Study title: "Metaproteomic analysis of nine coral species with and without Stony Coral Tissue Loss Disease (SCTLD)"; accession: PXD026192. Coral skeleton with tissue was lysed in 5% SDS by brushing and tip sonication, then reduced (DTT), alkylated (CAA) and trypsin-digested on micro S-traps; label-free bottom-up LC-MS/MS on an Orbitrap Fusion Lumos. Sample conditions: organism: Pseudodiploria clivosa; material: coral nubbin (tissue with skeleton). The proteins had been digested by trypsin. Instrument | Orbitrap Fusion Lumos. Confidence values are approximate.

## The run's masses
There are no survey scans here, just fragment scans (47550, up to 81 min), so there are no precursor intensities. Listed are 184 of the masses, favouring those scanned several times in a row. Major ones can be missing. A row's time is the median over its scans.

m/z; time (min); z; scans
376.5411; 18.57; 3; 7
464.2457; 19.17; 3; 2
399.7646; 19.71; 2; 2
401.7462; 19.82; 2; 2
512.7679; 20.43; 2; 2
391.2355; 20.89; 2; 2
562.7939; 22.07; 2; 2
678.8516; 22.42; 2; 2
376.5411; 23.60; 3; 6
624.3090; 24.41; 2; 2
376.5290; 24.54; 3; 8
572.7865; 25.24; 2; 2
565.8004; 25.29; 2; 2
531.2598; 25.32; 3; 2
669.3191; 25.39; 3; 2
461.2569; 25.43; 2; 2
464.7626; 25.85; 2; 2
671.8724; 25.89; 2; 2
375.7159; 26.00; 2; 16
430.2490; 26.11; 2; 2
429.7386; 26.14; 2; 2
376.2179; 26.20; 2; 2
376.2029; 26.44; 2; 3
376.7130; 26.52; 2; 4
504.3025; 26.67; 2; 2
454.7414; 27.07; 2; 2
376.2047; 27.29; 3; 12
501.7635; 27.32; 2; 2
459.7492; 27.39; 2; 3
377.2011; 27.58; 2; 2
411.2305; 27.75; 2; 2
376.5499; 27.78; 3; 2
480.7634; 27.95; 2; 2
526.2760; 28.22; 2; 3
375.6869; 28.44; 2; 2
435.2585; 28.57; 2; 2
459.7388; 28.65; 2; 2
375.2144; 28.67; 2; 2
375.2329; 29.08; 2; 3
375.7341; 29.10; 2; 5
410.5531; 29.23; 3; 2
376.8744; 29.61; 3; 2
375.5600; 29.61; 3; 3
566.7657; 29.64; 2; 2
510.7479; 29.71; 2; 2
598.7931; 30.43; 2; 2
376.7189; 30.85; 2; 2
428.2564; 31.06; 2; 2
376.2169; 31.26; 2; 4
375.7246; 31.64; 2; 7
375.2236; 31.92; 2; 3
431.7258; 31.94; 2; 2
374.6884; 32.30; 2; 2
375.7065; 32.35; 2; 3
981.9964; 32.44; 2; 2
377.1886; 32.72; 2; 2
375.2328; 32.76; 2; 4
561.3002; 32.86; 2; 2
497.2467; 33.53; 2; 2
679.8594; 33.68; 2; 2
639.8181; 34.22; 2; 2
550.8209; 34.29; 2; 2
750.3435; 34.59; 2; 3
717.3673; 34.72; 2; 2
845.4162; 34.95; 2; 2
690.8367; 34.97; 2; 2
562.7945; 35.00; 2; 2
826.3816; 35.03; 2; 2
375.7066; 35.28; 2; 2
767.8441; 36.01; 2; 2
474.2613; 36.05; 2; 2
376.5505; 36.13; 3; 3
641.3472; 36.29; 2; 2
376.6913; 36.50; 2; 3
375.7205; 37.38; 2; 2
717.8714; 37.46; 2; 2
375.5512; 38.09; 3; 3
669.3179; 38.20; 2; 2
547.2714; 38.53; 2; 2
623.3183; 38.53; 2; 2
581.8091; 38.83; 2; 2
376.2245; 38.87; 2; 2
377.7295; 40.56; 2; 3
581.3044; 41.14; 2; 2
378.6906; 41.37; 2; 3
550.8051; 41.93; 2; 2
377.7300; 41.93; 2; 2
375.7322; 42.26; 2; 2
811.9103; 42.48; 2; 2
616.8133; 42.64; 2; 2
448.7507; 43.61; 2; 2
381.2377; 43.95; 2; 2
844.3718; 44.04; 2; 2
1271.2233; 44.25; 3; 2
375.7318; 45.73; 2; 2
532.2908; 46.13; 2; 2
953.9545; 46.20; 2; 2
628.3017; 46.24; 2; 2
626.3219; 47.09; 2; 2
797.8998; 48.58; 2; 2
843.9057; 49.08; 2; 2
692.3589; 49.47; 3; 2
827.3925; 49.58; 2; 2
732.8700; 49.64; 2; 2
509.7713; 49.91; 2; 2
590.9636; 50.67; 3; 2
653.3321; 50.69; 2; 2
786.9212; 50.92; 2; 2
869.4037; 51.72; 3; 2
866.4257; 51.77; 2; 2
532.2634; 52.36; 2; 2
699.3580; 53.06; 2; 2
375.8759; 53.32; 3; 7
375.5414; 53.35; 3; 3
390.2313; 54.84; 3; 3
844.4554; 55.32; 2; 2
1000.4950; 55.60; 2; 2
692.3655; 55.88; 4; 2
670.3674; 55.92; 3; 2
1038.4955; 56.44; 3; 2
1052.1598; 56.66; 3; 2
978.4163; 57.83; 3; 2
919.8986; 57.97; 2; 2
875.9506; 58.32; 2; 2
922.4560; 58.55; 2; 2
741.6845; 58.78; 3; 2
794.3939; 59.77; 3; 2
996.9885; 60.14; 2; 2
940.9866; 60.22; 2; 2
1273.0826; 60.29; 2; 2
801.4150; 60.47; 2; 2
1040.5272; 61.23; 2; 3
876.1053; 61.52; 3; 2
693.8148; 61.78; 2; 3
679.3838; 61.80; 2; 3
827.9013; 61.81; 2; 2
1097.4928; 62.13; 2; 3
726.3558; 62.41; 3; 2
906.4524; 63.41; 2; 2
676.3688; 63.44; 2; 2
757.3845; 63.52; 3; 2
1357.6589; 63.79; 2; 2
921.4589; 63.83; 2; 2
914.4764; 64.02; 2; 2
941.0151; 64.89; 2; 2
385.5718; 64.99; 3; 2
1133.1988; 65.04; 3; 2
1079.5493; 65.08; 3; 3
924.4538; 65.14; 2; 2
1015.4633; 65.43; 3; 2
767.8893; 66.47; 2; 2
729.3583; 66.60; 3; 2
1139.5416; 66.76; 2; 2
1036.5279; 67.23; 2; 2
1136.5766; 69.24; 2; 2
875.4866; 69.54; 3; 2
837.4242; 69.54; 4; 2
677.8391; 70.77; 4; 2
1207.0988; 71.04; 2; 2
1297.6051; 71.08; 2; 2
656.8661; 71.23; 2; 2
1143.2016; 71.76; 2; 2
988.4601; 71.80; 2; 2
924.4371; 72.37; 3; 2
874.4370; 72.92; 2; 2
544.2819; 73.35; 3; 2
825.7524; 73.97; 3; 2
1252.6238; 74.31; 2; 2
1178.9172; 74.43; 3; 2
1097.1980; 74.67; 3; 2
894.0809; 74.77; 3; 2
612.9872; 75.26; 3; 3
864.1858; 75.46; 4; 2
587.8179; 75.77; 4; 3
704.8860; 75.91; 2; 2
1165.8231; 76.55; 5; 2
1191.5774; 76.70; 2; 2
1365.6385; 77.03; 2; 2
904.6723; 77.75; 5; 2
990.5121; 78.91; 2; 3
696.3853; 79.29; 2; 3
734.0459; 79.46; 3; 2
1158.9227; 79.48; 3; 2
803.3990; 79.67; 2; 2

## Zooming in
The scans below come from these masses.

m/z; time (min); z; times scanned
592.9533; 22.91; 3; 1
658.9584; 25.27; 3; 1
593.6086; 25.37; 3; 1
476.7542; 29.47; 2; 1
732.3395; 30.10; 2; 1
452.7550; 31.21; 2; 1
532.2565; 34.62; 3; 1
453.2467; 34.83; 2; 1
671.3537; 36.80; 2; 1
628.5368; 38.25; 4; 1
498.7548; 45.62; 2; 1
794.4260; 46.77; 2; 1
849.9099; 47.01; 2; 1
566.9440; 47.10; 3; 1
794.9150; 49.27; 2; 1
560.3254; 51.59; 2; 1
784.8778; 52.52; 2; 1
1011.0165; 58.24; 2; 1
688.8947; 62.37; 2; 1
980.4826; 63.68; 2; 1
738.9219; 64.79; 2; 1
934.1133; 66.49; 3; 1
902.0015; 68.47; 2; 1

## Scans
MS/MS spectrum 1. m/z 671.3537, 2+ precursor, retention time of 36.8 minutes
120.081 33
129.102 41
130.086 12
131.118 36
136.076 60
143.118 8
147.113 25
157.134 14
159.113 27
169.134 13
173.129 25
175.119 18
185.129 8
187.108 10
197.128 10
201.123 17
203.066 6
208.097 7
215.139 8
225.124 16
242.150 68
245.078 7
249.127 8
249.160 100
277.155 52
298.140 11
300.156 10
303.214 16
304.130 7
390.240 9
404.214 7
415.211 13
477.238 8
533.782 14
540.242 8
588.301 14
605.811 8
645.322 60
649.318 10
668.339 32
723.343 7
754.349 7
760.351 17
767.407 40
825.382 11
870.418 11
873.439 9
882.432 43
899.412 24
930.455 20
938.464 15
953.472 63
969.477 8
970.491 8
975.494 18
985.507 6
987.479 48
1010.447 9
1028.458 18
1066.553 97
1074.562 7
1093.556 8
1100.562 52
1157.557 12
Candidates:
- LQLGGLDGPSQEK: 99%
Marked peaks:
147.113: y_1
404.214: y_3
588.301: y_5
645.322: y_6
760.351: y_7
873.439: y_8
930.455: y_9
987.479: y_10
1100.562: y_11
242.150: b_2
1066.553: b_11
129.102: y_1-H2O
130.086: y_1-NH3
969.477: y_10-H2O
605.811: y_12-H2O++
225.124: b_2-NH3

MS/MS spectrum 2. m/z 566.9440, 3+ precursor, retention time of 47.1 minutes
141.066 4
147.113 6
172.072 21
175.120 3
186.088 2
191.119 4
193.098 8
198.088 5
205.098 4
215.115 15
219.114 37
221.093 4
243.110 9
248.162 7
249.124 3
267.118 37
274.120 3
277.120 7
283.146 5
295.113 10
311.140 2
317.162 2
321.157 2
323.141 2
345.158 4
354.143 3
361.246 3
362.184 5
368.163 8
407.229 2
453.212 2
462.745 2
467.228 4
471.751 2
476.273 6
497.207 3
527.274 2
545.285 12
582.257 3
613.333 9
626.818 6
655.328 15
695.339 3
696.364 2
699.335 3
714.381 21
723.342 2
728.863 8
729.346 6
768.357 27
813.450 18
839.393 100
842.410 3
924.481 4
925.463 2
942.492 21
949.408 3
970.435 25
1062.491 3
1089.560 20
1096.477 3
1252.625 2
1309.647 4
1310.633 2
Candidates: no reliable match

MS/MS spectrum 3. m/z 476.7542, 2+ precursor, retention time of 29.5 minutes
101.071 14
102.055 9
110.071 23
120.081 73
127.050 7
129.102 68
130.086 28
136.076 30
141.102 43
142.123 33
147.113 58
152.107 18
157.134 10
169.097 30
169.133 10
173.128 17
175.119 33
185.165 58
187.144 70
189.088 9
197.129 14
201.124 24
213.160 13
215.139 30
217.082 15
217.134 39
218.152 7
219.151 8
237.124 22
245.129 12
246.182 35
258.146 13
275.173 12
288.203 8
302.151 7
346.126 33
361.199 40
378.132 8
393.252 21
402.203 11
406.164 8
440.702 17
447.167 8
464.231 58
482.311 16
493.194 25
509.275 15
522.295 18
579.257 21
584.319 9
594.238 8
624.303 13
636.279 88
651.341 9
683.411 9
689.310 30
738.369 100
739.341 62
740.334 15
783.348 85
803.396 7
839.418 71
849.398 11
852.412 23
Candidates:
- LTSEEFVK: 98%
Marked peaks:
147.113: y_1
246.182: y_2
393.252: y_3
522.295: y_4
651.341: y_5
738.369: y_6
839.418: y_7
215.139: b_2
129.102: y_1-H2O
130.086: y_1-NH3
197.129: b_2-H2O
689.310: b_6-H2O
187.144: a_2
346.126: internal SEE
406.164: internal EEF
493.194: internal SEEF
102.055: imm. E
120.081: imm. F

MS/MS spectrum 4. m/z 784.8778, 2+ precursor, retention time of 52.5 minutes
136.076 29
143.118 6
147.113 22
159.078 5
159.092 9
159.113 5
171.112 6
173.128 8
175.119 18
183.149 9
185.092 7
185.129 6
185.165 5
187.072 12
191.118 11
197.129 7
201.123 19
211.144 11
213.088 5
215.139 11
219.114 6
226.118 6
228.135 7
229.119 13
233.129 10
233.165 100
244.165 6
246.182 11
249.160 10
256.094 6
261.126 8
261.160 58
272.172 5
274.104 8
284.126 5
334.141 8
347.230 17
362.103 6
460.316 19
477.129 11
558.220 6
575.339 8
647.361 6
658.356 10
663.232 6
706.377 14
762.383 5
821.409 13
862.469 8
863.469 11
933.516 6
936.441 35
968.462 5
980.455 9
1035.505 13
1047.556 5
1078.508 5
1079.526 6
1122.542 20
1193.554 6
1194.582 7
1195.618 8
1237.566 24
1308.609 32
Candidates:
- LFADSVDDMDLTVK: 99%
Marked peaks:
147.113: y_1
246.182: y_2
347.230: y_3
460.316: y_4
575.339: y_5
706.377: y_6
821.409: y_7
936.441: y_8
1035.505: y_9
1122.542: y_10
1237.566: y_11
1308.609: y_12
261.160: b_2
233.165: a_2
159.078: internal AD-CO
173.128: internal TV-CO
187.072: internal AD
191.118: internal FA-CO
197.129: internal LT-H2O
201.123: internal TV
215.139: internal LT
219.114: internal FA
229.119: internal DL
256.094: internal ADS-H2O
274.104: internal ADS
334.141: internal FAD
362.103: internal DDM
477.129: internal DDMD

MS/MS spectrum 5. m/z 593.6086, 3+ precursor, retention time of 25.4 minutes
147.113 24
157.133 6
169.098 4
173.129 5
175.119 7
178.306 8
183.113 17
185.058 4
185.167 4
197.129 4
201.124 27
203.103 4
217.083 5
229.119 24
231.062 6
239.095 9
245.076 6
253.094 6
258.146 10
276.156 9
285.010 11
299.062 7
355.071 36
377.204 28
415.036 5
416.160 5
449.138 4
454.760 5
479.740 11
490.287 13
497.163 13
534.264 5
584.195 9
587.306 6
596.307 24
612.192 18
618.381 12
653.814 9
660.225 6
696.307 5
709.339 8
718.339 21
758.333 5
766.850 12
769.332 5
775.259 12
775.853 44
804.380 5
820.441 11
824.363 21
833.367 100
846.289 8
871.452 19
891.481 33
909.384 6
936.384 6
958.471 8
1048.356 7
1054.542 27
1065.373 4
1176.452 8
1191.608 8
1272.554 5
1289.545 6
Candidates:
- LN(deam)DEN(deam)HYASDKITEK: 99%
Marked peaks:
147.113: y_1
276.156: y_2
377.204: y_3
490.287: y_4
618.381: y_5
820.441: y_7
891.481: y_8
1054.542: y_9
1191.608: y_10
596.307: y_10++
653.814: y_11++
718.339: y_12++
775.853: y_13++
833.367: y_14++
229.119: b_2
258.146: y_2-H2O
709.339: y_12-H2O++
766.850: y_13-H2O++
824.363: y_14-H2O++
201.124: a_2
217.083: internal DE-CO
231.062: internal N(deam)D
245.076: internal DE
253.094: internal N(deam)H
416.160: internal N(deam)HY
497.163: internal DEN(deam)H

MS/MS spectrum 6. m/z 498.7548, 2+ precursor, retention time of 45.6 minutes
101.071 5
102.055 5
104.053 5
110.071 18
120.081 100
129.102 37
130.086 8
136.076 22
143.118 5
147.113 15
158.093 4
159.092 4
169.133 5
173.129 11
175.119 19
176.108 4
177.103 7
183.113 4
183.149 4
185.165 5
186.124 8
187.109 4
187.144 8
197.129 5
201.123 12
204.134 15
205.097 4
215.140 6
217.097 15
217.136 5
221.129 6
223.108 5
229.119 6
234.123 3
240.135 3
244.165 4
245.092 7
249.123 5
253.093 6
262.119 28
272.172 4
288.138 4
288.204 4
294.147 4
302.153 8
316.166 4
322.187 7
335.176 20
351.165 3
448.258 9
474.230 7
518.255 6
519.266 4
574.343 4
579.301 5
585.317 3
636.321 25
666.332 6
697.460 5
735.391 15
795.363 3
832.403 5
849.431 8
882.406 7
Candidates:
- FNVGMIMGK: 99%
Marked peaks:
147.113: y_1
204.134: y_2
335.176: y_3
448.258: y_4
579.301: y_5
636.321: y_6
735.391: y_7
849.431: y_8
262.119: b_2
129.102: y_1-H2O
130.086: y_1-NH3
186.124: y_2-H2O
187.109: y_2-NH3
832.403: y_8-NH3
245.092: b_2-NH3
234.123: a_2
288.138: internal VGM
302.153: internal GMI
104.053: imm. M
120.081: imm. F

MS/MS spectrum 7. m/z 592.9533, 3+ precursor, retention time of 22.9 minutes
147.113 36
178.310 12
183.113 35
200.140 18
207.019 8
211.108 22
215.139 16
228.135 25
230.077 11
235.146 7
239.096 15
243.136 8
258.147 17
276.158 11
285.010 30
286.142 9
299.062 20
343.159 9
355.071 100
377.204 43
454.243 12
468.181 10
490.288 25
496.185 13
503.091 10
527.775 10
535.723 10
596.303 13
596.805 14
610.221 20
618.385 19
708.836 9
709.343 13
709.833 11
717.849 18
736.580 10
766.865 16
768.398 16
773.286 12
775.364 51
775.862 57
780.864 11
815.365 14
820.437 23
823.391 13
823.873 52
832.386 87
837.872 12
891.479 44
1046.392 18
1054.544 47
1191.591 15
Compared with scan 5, the neutral mass is about 1.97 Da lighter. Shared peaks include scan 5's y_3, y_4, y_5, y_7, y_8, y_9, y_10 and y_10++. Moved by the same mass, divided by the ion's charge: that scan's y_14++ to 832.386.
Candidates:
- LNDENHYASDKITEK: 99%
Marked peaks:
147.113: y_1
276.158: y_2
377.204: y_3
490.288: y_4
618.385: y_5
820.437: y_7
891.479: y_8
1054.544: y_9
527.775: y_9++
1191.591: y_10
596.303: y_10++
717.849: y_12++
775.364: y_13++
832.386: y_14++
228.135: b_2
343.159: b_3
258.147: y_2-H2O
708.836: y_12-H2O++
709.343: y_12-NH3++
823.391: y_14-H2O++
823.873: y_14-NH3++
211.108: b_2-NH3
200.140: a_2
215.139: internal IT
230.077: internal ND
596.805: y_10++ isotope
775.862: y_13++ isotope

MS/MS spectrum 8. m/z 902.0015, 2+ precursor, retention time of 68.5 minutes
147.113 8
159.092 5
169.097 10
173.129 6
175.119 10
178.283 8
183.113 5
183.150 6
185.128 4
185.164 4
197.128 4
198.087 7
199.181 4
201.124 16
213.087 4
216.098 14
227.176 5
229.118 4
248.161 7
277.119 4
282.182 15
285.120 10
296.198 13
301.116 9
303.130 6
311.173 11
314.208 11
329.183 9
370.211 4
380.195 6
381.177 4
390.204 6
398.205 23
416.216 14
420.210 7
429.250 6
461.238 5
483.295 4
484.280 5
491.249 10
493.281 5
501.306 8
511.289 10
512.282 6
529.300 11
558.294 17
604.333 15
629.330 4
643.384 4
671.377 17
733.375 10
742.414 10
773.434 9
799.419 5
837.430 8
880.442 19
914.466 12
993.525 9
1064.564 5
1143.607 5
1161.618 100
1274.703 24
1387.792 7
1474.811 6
Candidates:
- LSQSLLPAIFELAGDTK: 99%
Marked peaks:
147.113: y_1
248.161: y_2
420.210: y_4
491.249: y_5
604.333: y_6
733.375: y_7
880.442: y_8
993.525: y_9
1064.564: y_10
1161.618: y_11
1274.703: y_12
1387.792: y_13
1474.811: y_14
201.124: b_2
329.183: b_3
416.216: b_4
529.300: b_5
1143.607: y_11-H2O
183.113: b_2-H2O
311.173: b_3-H2O
398.205: b_4-H2O
511.289: b_5-H2O
173.129: a_2
501.306: a_5
169.097: internal PA
185.128: internal AI
198.087: internal SQ-H2O
199.181: internal LL-CO
216.098: internal SQ
227.176: internal LL
277.119: internal FE
282.182: internal LPA
285.120: internal SQS-H2O
296.198: internal SLL-H2O
303.130: internal SQS
314.208: internal SLL
390.204: internal IFE
429.250: internal PAIF
461.238: internal AIFE
558.294: internal PAIFE
671.377: internal PAIFEL

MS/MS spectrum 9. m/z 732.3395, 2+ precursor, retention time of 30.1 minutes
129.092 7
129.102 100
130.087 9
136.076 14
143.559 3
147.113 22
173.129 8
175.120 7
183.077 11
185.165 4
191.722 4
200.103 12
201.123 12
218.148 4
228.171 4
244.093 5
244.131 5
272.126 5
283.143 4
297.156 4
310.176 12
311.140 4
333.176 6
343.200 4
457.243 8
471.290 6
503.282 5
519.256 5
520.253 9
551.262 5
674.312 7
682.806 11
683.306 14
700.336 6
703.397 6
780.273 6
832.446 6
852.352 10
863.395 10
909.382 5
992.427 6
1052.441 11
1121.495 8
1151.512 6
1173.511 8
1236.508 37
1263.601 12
Candidates:
- VKDEEYNEFYK: 99%
Marked peaks:
147.113: y_1
310.176: y_2
457.243: y_3
700.336: y_5
863.395: y_6
992.427: y_7
1121.495: y_8
1236.508: y_9
682.806: y_10++
228.171: b_2
343.200: b_3
129.102: y_1-H2O
130.087: y_1-NH3
683.306: y_5-NH3
136.076: imm. Y

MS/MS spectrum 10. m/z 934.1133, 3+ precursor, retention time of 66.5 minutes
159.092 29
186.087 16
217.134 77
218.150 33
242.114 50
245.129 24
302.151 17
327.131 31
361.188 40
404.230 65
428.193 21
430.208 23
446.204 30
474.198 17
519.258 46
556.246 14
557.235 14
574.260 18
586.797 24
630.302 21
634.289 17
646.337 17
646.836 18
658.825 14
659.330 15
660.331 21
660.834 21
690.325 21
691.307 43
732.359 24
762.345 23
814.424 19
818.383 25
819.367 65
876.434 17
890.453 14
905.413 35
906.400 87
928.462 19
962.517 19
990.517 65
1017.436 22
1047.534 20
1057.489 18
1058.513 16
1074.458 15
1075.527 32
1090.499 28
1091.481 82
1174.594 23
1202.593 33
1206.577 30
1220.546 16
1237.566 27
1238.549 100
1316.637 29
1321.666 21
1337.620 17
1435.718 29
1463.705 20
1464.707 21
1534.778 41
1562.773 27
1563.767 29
Candidates:
- SGPFGQIFRPDNFVFGQSGAGN(deam)N(deam)WAK: 98%
Marked peaks:
218.150: y_2
404.230: y_3
519.258: y_4
634.289: y_5
691.307: y_6
762.345: y_7
819.367: y_8
906.400: y_9
1091.481: y_11
1238.549: y_12
1337.620: y_13
1057.489: y_19++
1206.577: y_22++
242.114: b_3
446.204: b_5
574.260: b_6
990.517: b_9
1202.593: b_11
1316.637: b_12
658.825: b_12++
1463.705: b_13
732.359: b_13++
1562.773: b_14
1017.436: y_10-NH3
1074.458: y_11-NH3
1220.546: y_12-H2O
428.193: b_5-H2O
556.246: b_6-H2O
557.235: b_6-NH3
1075.527: b_21-NH3++
962.517: a_9
1435.718: a_13
1534.778: a_14
186.087: internal GQ
217.134: internal PF-CO
245.129: internal PF
302.151: internal GPF
327.131: internal PDN
361.188: internal NFV
430.208: internal PFGQ
474.198: internal PDNF
159.092: imm. W
659.330: b_12++ isotope
1464.707: b_13 isotope
1563.767: b_14 isotope

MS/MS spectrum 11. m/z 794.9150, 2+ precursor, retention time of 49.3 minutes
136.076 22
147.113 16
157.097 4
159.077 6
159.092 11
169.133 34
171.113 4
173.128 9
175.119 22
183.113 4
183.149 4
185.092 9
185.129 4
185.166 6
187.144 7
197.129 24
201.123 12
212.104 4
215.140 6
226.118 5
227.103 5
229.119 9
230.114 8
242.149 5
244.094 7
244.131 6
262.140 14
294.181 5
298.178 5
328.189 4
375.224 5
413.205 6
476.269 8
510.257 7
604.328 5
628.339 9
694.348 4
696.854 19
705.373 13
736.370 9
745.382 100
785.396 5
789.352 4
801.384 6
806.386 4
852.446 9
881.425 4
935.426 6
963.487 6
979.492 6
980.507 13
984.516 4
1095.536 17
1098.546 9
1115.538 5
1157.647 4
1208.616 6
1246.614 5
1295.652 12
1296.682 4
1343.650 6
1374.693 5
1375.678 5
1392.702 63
Candidates:
- VPPSIN(deam)QFTQTLDK: 99%
Marked peaks:
147.113: y_1
262.140: y_2
375.224: y_3
476.269: y_4
604.328: y_5
705.373: y_6
852.446: y_7
980.507: y_8
1095.536: y_9
1208.616: y_10
1295.652: y_11
1392.702: y_12
696.854: y_12++
745.382: y_13++
197.129: b_2
294.181: b_3
244.131: y_2-H2O
963.487: y_8-NH3
1374.693: y_12-H2O
1375.678: y_12-NH3
736.370: y_13-H2O++
169.133: a_2
157.097: internal PS-CO
173.128: internal SI-CO
183.113: internal SI-H2O
185.092: internal PS
187.144: internal TL-CO
201.123: internal SI
212.104: internal TQ-H2O
215.140: internal TL
229.119: internal IN(deam)
230.114: internal TQ
244.094: internal N(deam)Q
298.178: internal PSI
413.205: internal PSIN(deam)
510.257: internal PPSIN(deam)

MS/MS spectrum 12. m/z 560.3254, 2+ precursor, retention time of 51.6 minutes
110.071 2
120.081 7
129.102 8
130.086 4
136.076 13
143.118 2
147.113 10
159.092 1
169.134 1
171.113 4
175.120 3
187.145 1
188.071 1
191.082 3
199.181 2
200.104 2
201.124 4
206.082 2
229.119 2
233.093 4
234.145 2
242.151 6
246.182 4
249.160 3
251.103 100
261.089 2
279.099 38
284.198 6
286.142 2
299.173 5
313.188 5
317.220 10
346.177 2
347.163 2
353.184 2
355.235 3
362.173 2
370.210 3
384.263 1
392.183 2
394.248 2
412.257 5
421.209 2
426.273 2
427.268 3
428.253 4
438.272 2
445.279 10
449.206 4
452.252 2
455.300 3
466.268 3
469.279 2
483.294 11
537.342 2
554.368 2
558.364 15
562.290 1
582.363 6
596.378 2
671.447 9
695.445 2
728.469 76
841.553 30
Candidates:
- DYIGLIQAVK: 99%
Marked peaks:
147.113: y_1
246.182: y_2
317.220: y_3
445.279: y_4
558.364: y_5
671.447: y_6
728.469: y_7
841.553: y_8
279.099: b_2
392.183: b_3
449.206: b_4
562.290: b_5
129.102: y_1-H2O
130.086: y_1-NH3
427.268: y_4-H2O
428.253: y_4-NH3
261.089: b_2-H2O
251.103: a_2
421.209: a_4
143.118: internal IG-CO
171.113: internal IG
200.104: internal QA
242.151: internal IQ
284.198: internal IGL
299.173: internal QAV
313.188: internal IQA
355.235: internal LIQ
412.257: internal GLIQ
426.273: internal LIQA
136.076: imm. Y

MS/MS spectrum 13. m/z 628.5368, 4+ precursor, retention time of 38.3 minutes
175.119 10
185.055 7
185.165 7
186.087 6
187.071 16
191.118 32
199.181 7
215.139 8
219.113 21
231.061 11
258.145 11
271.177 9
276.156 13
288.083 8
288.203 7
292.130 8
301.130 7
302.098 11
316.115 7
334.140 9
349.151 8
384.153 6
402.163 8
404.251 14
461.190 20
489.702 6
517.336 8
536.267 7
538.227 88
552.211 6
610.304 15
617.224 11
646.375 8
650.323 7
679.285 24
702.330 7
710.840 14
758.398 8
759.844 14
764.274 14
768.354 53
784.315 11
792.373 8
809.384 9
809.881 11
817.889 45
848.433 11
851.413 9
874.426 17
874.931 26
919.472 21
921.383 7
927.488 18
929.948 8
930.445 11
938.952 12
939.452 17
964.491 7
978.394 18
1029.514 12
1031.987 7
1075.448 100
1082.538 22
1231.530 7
Candidates:
- FADDGEELLNSN(deam)HYASDEIKDK: 35%
- FADDGEELLN(deam)SNHYASDEIKDK: 35%
Marked peaks, taking the likeliest candidate:
817.889: y_14++
874.426: y_15++
938.952: y_16++
1031.987: y_18++
219.113: b_2
334.140: b_3
764.274: b_7
929.948: y_16-H2O++
930.445: y_16-NH3++
617.224: b_6-H2O
191.118: a_2
288.083: internal DDG
302.098: internal ADD
316.115: internal GEE
874.931: y_15++ isotope
939.452: y_16++ isotope

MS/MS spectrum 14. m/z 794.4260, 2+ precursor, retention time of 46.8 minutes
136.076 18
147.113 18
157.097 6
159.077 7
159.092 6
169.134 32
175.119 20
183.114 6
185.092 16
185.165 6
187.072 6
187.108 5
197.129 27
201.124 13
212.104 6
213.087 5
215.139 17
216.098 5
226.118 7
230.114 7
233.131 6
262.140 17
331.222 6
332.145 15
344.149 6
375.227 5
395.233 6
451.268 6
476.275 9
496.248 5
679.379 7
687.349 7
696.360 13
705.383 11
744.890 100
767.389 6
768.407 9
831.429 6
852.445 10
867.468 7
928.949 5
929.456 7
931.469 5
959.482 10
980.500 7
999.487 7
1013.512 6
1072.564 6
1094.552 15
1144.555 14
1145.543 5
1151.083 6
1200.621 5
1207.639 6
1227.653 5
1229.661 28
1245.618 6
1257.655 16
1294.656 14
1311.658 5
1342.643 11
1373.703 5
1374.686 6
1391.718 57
Compared with scan 11, this peptide measures about 0.98 Da lighter. Recurring here: that scan's b_2, y_1, y_2, y_3, y_4, y_6, y_7 and y_8. Moved by the same mass, divided by the ion's charge: scan 11's y_9 to 1094.552, y_10 to 1207.639, y_11 to 1294.656, y_12 to 1391.718, y_12++ to 696.360.
Candidates:
- VPPSINQFTQTLDK: 99%
Marked peaks:
147.113: y_1
262.140: y_2
375.227: y_3
476.275: y_4
705.383: y_6
852.445: y_7
980.500: y_8
1094.552: y_9
1207.639: y_10
1294.656: y_11
1391.718: y_12
696.360: y_12++
744.890: y_13++
197.129: b_2
1373.703: y_12-H2O
1374.686: y_12-NH3
687.349: y_12-H2O++
169.134: a_2
157.097: internal PS-CO
183.114: internal SI-H2O
185.092: internal PS
201.124: internal SI
212.104: internal TQ-H2O
215.139: internal TL
230.114: internal TQ

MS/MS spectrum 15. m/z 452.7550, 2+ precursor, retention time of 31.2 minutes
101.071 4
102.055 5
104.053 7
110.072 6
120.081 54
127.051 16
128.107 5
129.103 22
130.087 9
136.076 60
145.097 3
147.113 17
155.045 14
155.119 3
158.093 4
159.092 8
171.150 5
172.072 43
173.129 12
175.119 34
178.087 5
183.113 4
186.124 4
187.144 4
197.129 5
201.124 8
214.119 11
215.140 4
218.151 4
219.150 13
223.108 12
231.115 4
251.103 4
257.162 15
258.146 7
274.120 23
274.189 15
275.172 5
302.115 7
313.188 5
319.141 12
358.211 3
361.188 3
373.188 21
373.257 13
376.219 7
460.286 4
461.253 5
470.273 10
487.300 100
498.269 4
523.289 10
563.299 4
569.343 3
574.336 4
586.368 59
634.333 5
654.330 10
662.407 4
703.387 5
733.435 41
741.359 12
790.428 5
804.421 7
Candidates:
- GNFVNVVR: 99%
Marked peaks:
175.119: y_1
274.189: y_2
373.257: y_3
487.300: y_4
586.368: y_5
733.435: y_6
172.072: b_2
319.141: b_3
158.093: y_1-NH3
257.162: y_2-NH3
470.273: y_4-NH3
569.343: y_5-NH3
155.045: b_2-NH3
302.115: b_3-NH3
186.124: internal VN-CO
214.119: internal VN
313.188: internal VNV
361.188: internal NFV
120.081: imm. F

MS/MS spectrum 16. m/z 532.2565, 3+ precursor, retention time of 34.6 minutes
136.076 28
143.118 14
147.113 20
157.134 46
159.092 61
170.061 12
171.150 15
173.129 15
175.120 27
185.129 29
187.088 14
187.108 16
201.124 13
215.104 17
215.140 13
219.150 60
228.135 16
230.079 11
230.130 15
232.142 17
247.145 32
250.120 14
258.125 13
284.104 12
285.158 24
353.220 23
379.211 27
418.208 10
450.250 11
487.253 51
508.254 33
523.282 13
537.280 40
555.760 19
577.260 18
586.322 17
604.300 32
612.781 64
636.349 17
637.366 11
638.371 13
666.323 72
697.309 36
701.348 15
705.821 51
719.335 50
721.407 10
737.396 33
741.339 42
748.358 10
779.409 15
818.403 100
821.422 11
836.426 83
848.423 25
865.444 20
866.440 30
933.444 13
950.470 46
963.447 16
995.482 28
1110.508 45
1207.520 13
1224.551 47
Candidates: none found

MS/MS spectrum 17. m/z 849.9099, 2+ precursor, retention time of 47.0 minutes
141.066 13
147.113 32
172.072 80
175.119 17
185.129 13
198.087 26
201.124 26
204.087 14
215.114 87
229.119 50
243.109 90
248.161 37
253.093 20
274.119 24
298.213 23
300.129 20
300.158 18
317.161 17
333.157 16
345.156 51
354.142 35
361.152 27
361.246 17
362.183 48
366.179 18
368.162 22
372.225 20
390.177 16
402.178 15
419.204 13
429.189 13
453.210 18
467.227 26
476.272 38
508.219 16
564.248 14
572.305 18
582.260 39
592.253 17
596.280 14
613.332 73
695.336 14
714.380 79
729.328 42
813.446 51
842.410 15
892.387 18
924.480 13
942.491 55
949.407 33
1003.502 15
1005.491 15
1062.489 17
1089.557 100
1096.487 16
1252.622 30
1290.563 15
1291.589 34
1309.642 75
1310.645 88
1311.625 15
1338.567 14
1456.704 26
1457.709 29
Candidates: no confident match

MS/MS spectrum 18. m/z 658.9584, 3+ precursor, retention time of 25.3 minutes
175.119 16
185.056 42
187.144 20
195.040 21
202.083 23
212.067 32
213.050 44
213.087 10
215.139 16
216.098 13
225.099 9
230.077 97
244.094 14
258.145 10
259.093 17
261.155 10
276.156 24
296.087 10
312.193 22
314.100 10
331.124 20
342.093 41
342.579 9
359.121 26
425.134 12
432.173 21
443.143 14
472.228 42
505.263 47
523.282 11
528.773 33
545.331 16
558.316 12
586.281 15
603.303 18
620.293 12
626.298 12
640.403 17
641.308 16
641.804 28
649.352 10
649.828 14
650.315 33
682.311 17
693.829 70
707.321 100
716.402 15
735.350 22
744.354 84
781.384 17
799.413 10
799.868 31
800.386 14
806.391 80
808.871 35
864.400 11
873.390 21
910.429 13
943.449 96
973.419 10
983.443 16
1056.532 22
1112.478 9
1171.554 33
Candidates:
- DNEETSQN(deam)IHVSN(deam)TQEK: 98%
Marked peaks:
276.156: y_2
505.263: y_4
620.293: y_5
707.321: y_6
806.391: y_7
943.449: y_8
472.228: y_8++
1056.532: y_9
528.773: y_9++
1171.554: y_10
586.281: y_10++
650.315: y_11++
693.829: y_12++
744.354: y_13++
808.871: y_14++
873.390: y_15++
230.077: b_2
359.121: b_3
258.145: y_2-H2O
641.308: y_11-H2O++
641.804: y_11-NH3++
735.350: y_13-H2O++
799.868: y_14-H2O++
864.400: y_15-H2O++
212.067: b_2-H2O
213.050: b_2-NH3
342.093: b_3-NH3
202.083: a_2
331.124: a_3
216.098: internal SQ
244.094: internal NE
259.093: internal EE
432.173: internal TSQN(deam)

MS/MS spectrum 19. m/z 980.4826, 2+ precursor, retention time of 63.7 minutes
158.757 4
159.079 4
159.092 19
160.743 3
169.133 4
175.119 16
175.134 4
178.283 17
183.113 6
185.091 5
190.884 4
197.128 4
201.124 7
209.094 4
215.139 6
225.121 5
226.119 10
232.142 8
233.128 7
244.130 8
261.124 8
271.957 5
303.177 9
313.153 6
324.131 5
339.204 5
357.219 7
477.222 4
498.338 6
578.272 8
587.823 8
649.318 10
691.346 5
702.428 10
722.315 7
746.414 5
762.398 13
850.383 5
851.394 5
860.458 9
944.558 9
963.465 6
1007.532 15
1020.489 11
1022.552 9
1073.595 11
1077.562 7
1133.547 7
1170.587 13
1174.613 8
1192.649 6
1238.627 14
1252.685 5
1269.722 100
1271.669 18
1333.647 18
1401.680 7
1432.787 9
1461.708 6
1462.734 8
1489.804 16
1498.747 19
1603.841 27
Candidates:
- LSFNPYSEFILATGSADK: 90%
Marked peaks:
477.222: y_5
578.272: y_6
649.318: y_7
762.398: y_8
1022.552: y_10
1238.627: y_12
1401.680: y_13
1498.747: y_14
201.124: b_2
244.130: y_2-H2O
183.113: b_2-H2O

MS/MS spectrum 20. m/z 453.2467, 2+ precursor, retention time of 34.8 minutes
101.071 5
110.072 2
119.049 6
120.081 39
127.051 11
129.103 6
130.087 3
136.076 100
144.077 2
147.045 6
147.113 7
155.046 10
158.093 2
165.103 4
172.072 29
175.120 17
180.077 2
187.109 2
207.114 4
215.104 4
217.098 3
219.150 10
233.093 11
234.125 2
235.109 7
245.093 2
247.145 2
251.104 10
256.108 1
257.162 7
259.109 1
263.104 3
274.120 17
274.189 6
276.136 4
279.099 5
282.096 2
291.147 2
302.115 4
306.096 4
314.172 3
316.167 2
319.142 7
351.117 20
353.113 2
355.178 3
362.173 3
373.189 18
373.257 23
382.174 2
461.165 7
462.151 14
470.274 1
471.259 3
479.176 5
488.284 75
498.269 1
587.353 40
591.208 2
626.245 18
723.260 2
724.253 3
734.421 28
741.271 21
Relative to scan 15, the neutral mass is about 0.98 Da heavier. The peaks in common include that scan's b_2, b_3, y_1, y_2 and y_3. Moved by the same mass: scan 15's y_4 to 488.284, y_5 to 587.353, y_6 to 734.421.
Candidates:
- GNFVN(deam)VVR: 99%
Marked peaks:
175.120: y_1
274.189: y_2
373.257: y_3
488.284: y_4
587.353: y_5
734.421: y_6
172.072: b_2
319.142: b_3
158.093: y_1-NH3
257.162: y_2-NH3
470.274: y_4-H2O
471.259: y_4-NH3
155.046: b_2-NH3
302.115: b_3-NH3
144.077: a_2
291.147: a_3
187.109: internal VN(deam)-CO
215.104: internal VN(deam)
219.150: internal FV-CO
247.145: internal FV
314.172: internal VN(deam)V
362.173: internal FVN(deam)
120.081: imm. F

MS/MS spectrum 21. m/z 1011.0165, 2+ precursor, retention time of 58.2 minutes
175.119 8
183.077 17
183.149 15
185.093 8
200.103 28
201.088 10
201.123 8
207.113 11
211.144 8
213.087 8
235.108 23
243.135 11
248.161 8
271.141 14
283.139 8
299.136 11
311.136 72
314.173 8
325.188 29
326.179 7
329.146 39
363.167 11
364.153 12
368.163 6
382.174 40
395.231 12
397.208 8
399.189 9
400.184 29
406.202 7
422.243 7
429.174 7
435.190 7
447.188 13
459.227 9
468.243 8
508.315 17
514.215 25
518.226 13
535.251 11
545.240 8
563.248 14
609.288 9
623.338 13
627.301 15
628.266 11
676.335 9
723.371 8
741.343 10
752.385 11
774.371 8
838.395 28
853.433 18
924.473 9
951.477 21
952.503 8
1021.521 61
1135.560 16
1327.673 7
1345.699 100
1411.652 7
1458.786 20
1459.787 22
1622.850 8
Candidates: no peptide assigned

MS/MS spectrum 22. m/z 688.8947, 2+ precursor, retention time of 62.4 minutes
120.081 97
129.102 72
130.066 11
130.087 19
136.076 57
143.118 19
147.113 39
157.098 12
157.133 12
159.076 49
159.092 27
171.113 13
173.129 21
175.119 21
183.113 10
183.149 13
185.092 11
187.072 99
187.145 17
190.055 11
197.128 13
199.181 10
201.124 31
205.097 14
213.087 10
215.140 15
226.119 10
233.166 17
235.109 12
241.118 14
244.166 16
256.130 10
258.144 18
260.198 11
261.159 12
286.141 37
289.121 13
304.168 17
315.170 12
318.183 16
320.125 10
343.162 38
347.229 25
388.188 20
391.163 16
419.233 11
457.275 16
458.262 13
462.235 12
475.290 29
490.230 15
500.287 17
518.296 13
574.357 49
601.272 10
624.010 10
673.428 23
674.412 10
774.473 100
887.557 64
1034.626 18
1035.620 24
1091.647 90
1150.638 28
Candidates:
- DAVGFITVVQSLK: 99%
Marked peaks:
147.113: y_1
260.198: y_2
347.229: y_3
475.290: y_4
574.357: y_5
673.428: y_6
774.473: y_7
887.557: y_8
1034.626: y_9
1091.647: y_10
187.072: b_2
286.141: b_3
343.162: b_4
490.230: b_5
129.102: y_1-H2O
130.087: y_1-NH3
457.275: y_4-H2O
458.262: y_4-NH3
159.076: a_2
258.144: a_3
462.235: a_5
143.118: internal AV-CO
157.098: internal VG
171.113: internal AV
173.129: internal TV-CO
183.113: internal TV-H2O
187.145: internal IT-CO
197.128: internal IT-H2O
201.124: internal TV
205.097: internal GF
215.140: internal IT
233.166: internal FI-CO
261.159: internal FI
304.168: internal VGF
318.183: internal GFI
419.233: internal GFIT
120.081: imm. F

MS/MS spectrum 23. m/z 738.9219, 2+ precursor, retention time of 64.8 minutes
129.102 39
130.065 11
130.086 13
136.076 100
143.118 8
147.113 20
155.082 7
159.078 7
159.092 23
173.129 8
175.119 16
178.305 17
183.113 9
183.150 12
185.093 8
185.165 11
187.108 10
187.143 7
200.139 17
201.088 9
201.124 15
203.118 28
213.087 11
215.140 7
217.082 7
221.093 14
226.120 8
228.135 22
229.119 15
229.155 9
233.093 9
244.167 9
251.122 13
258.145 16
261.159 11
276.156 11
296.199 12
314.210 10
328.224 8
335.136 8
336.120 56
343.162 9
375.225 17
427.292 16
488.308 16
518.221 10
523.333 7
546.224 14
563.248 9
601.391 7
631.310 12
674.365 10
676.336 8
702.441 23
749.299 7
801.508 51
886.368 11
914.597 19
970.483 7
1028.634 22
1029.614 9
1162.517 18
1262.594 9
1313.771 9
Candidates:
- YGN(deam)LNIVTLLVEK: 98%
Marked peaks:
147.113: y_1
276.156: y_2
375.225: y_3
488.308: y_4
601.391: y_5
702.441: y_6
801.508: y_7
914.597: y_8
1028.634: y_9
1313.771: y_12
221.093: b_2
336.120: b_3
563.248: b_5
676.336: b_6
129.102: y_1-H2O
130.086: y_1-NH3
258.145: y_2-H2O
546.224: b_5-NH3
173.129: internal VT-CO
183.113: internal VT-H2O
187.143: internal TL-CO
200.139: internal LN-CO
201.124: internal VT
215.140: internal TL
228.135: internal LN
229.119: internal N(deam)L
296.199: internal IVT-H2O
314.210: internal IVT
328.224: internal TLL
343.162: internal N(deam)LN
427.292: internal IVTL
136.076: imm. Y

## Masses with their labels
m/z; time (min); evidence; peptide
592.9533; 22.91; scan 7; LNDENHYASDKITEK
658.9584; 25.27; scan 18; DNEETSQN(deam)IHVSN(deam)TQEK
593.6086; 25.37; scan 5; LN(deam)DEN(deam)HYASDKITEK
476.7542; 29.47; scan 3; LTSEEFVK
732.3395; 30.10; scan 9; VKDEEYNEFYK
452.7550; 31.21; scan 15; GNFVNVVR
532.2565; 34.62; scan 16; unknown
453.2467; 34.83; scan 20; GNFVN(deam)VVR
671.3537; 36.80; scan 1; LQLGGLDGPSQEK
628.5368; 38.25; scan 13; FADDGEELLNSN(deam)HYASDEIKDK (only a guess)
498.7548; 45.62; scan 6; FNVGMIMGK
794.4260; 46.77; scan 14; VPPSINQFTQTLDK
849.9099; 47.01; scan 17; unknown
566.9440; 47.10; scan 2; unknown
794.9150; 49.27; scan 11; VPPSIN(deam)QFTQTLDK
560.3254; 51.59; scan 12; DYIGLIQAVK
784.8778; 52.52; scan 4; LFADSVDDMDLTVK
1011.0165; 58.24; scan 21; unknown
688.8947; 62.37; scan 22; DAVGFITVVQSLK
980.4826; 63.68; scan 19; LSFNPYSEFILATGSADK
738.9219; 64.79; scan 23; YGN(deam)LNIVTLLVEK
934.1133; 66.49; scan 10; SGPFGQIFRPDNFVFGQSGAGN(deam)N(deam)WAK
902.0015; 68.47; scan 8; LSQSLLPAIFELAGDTK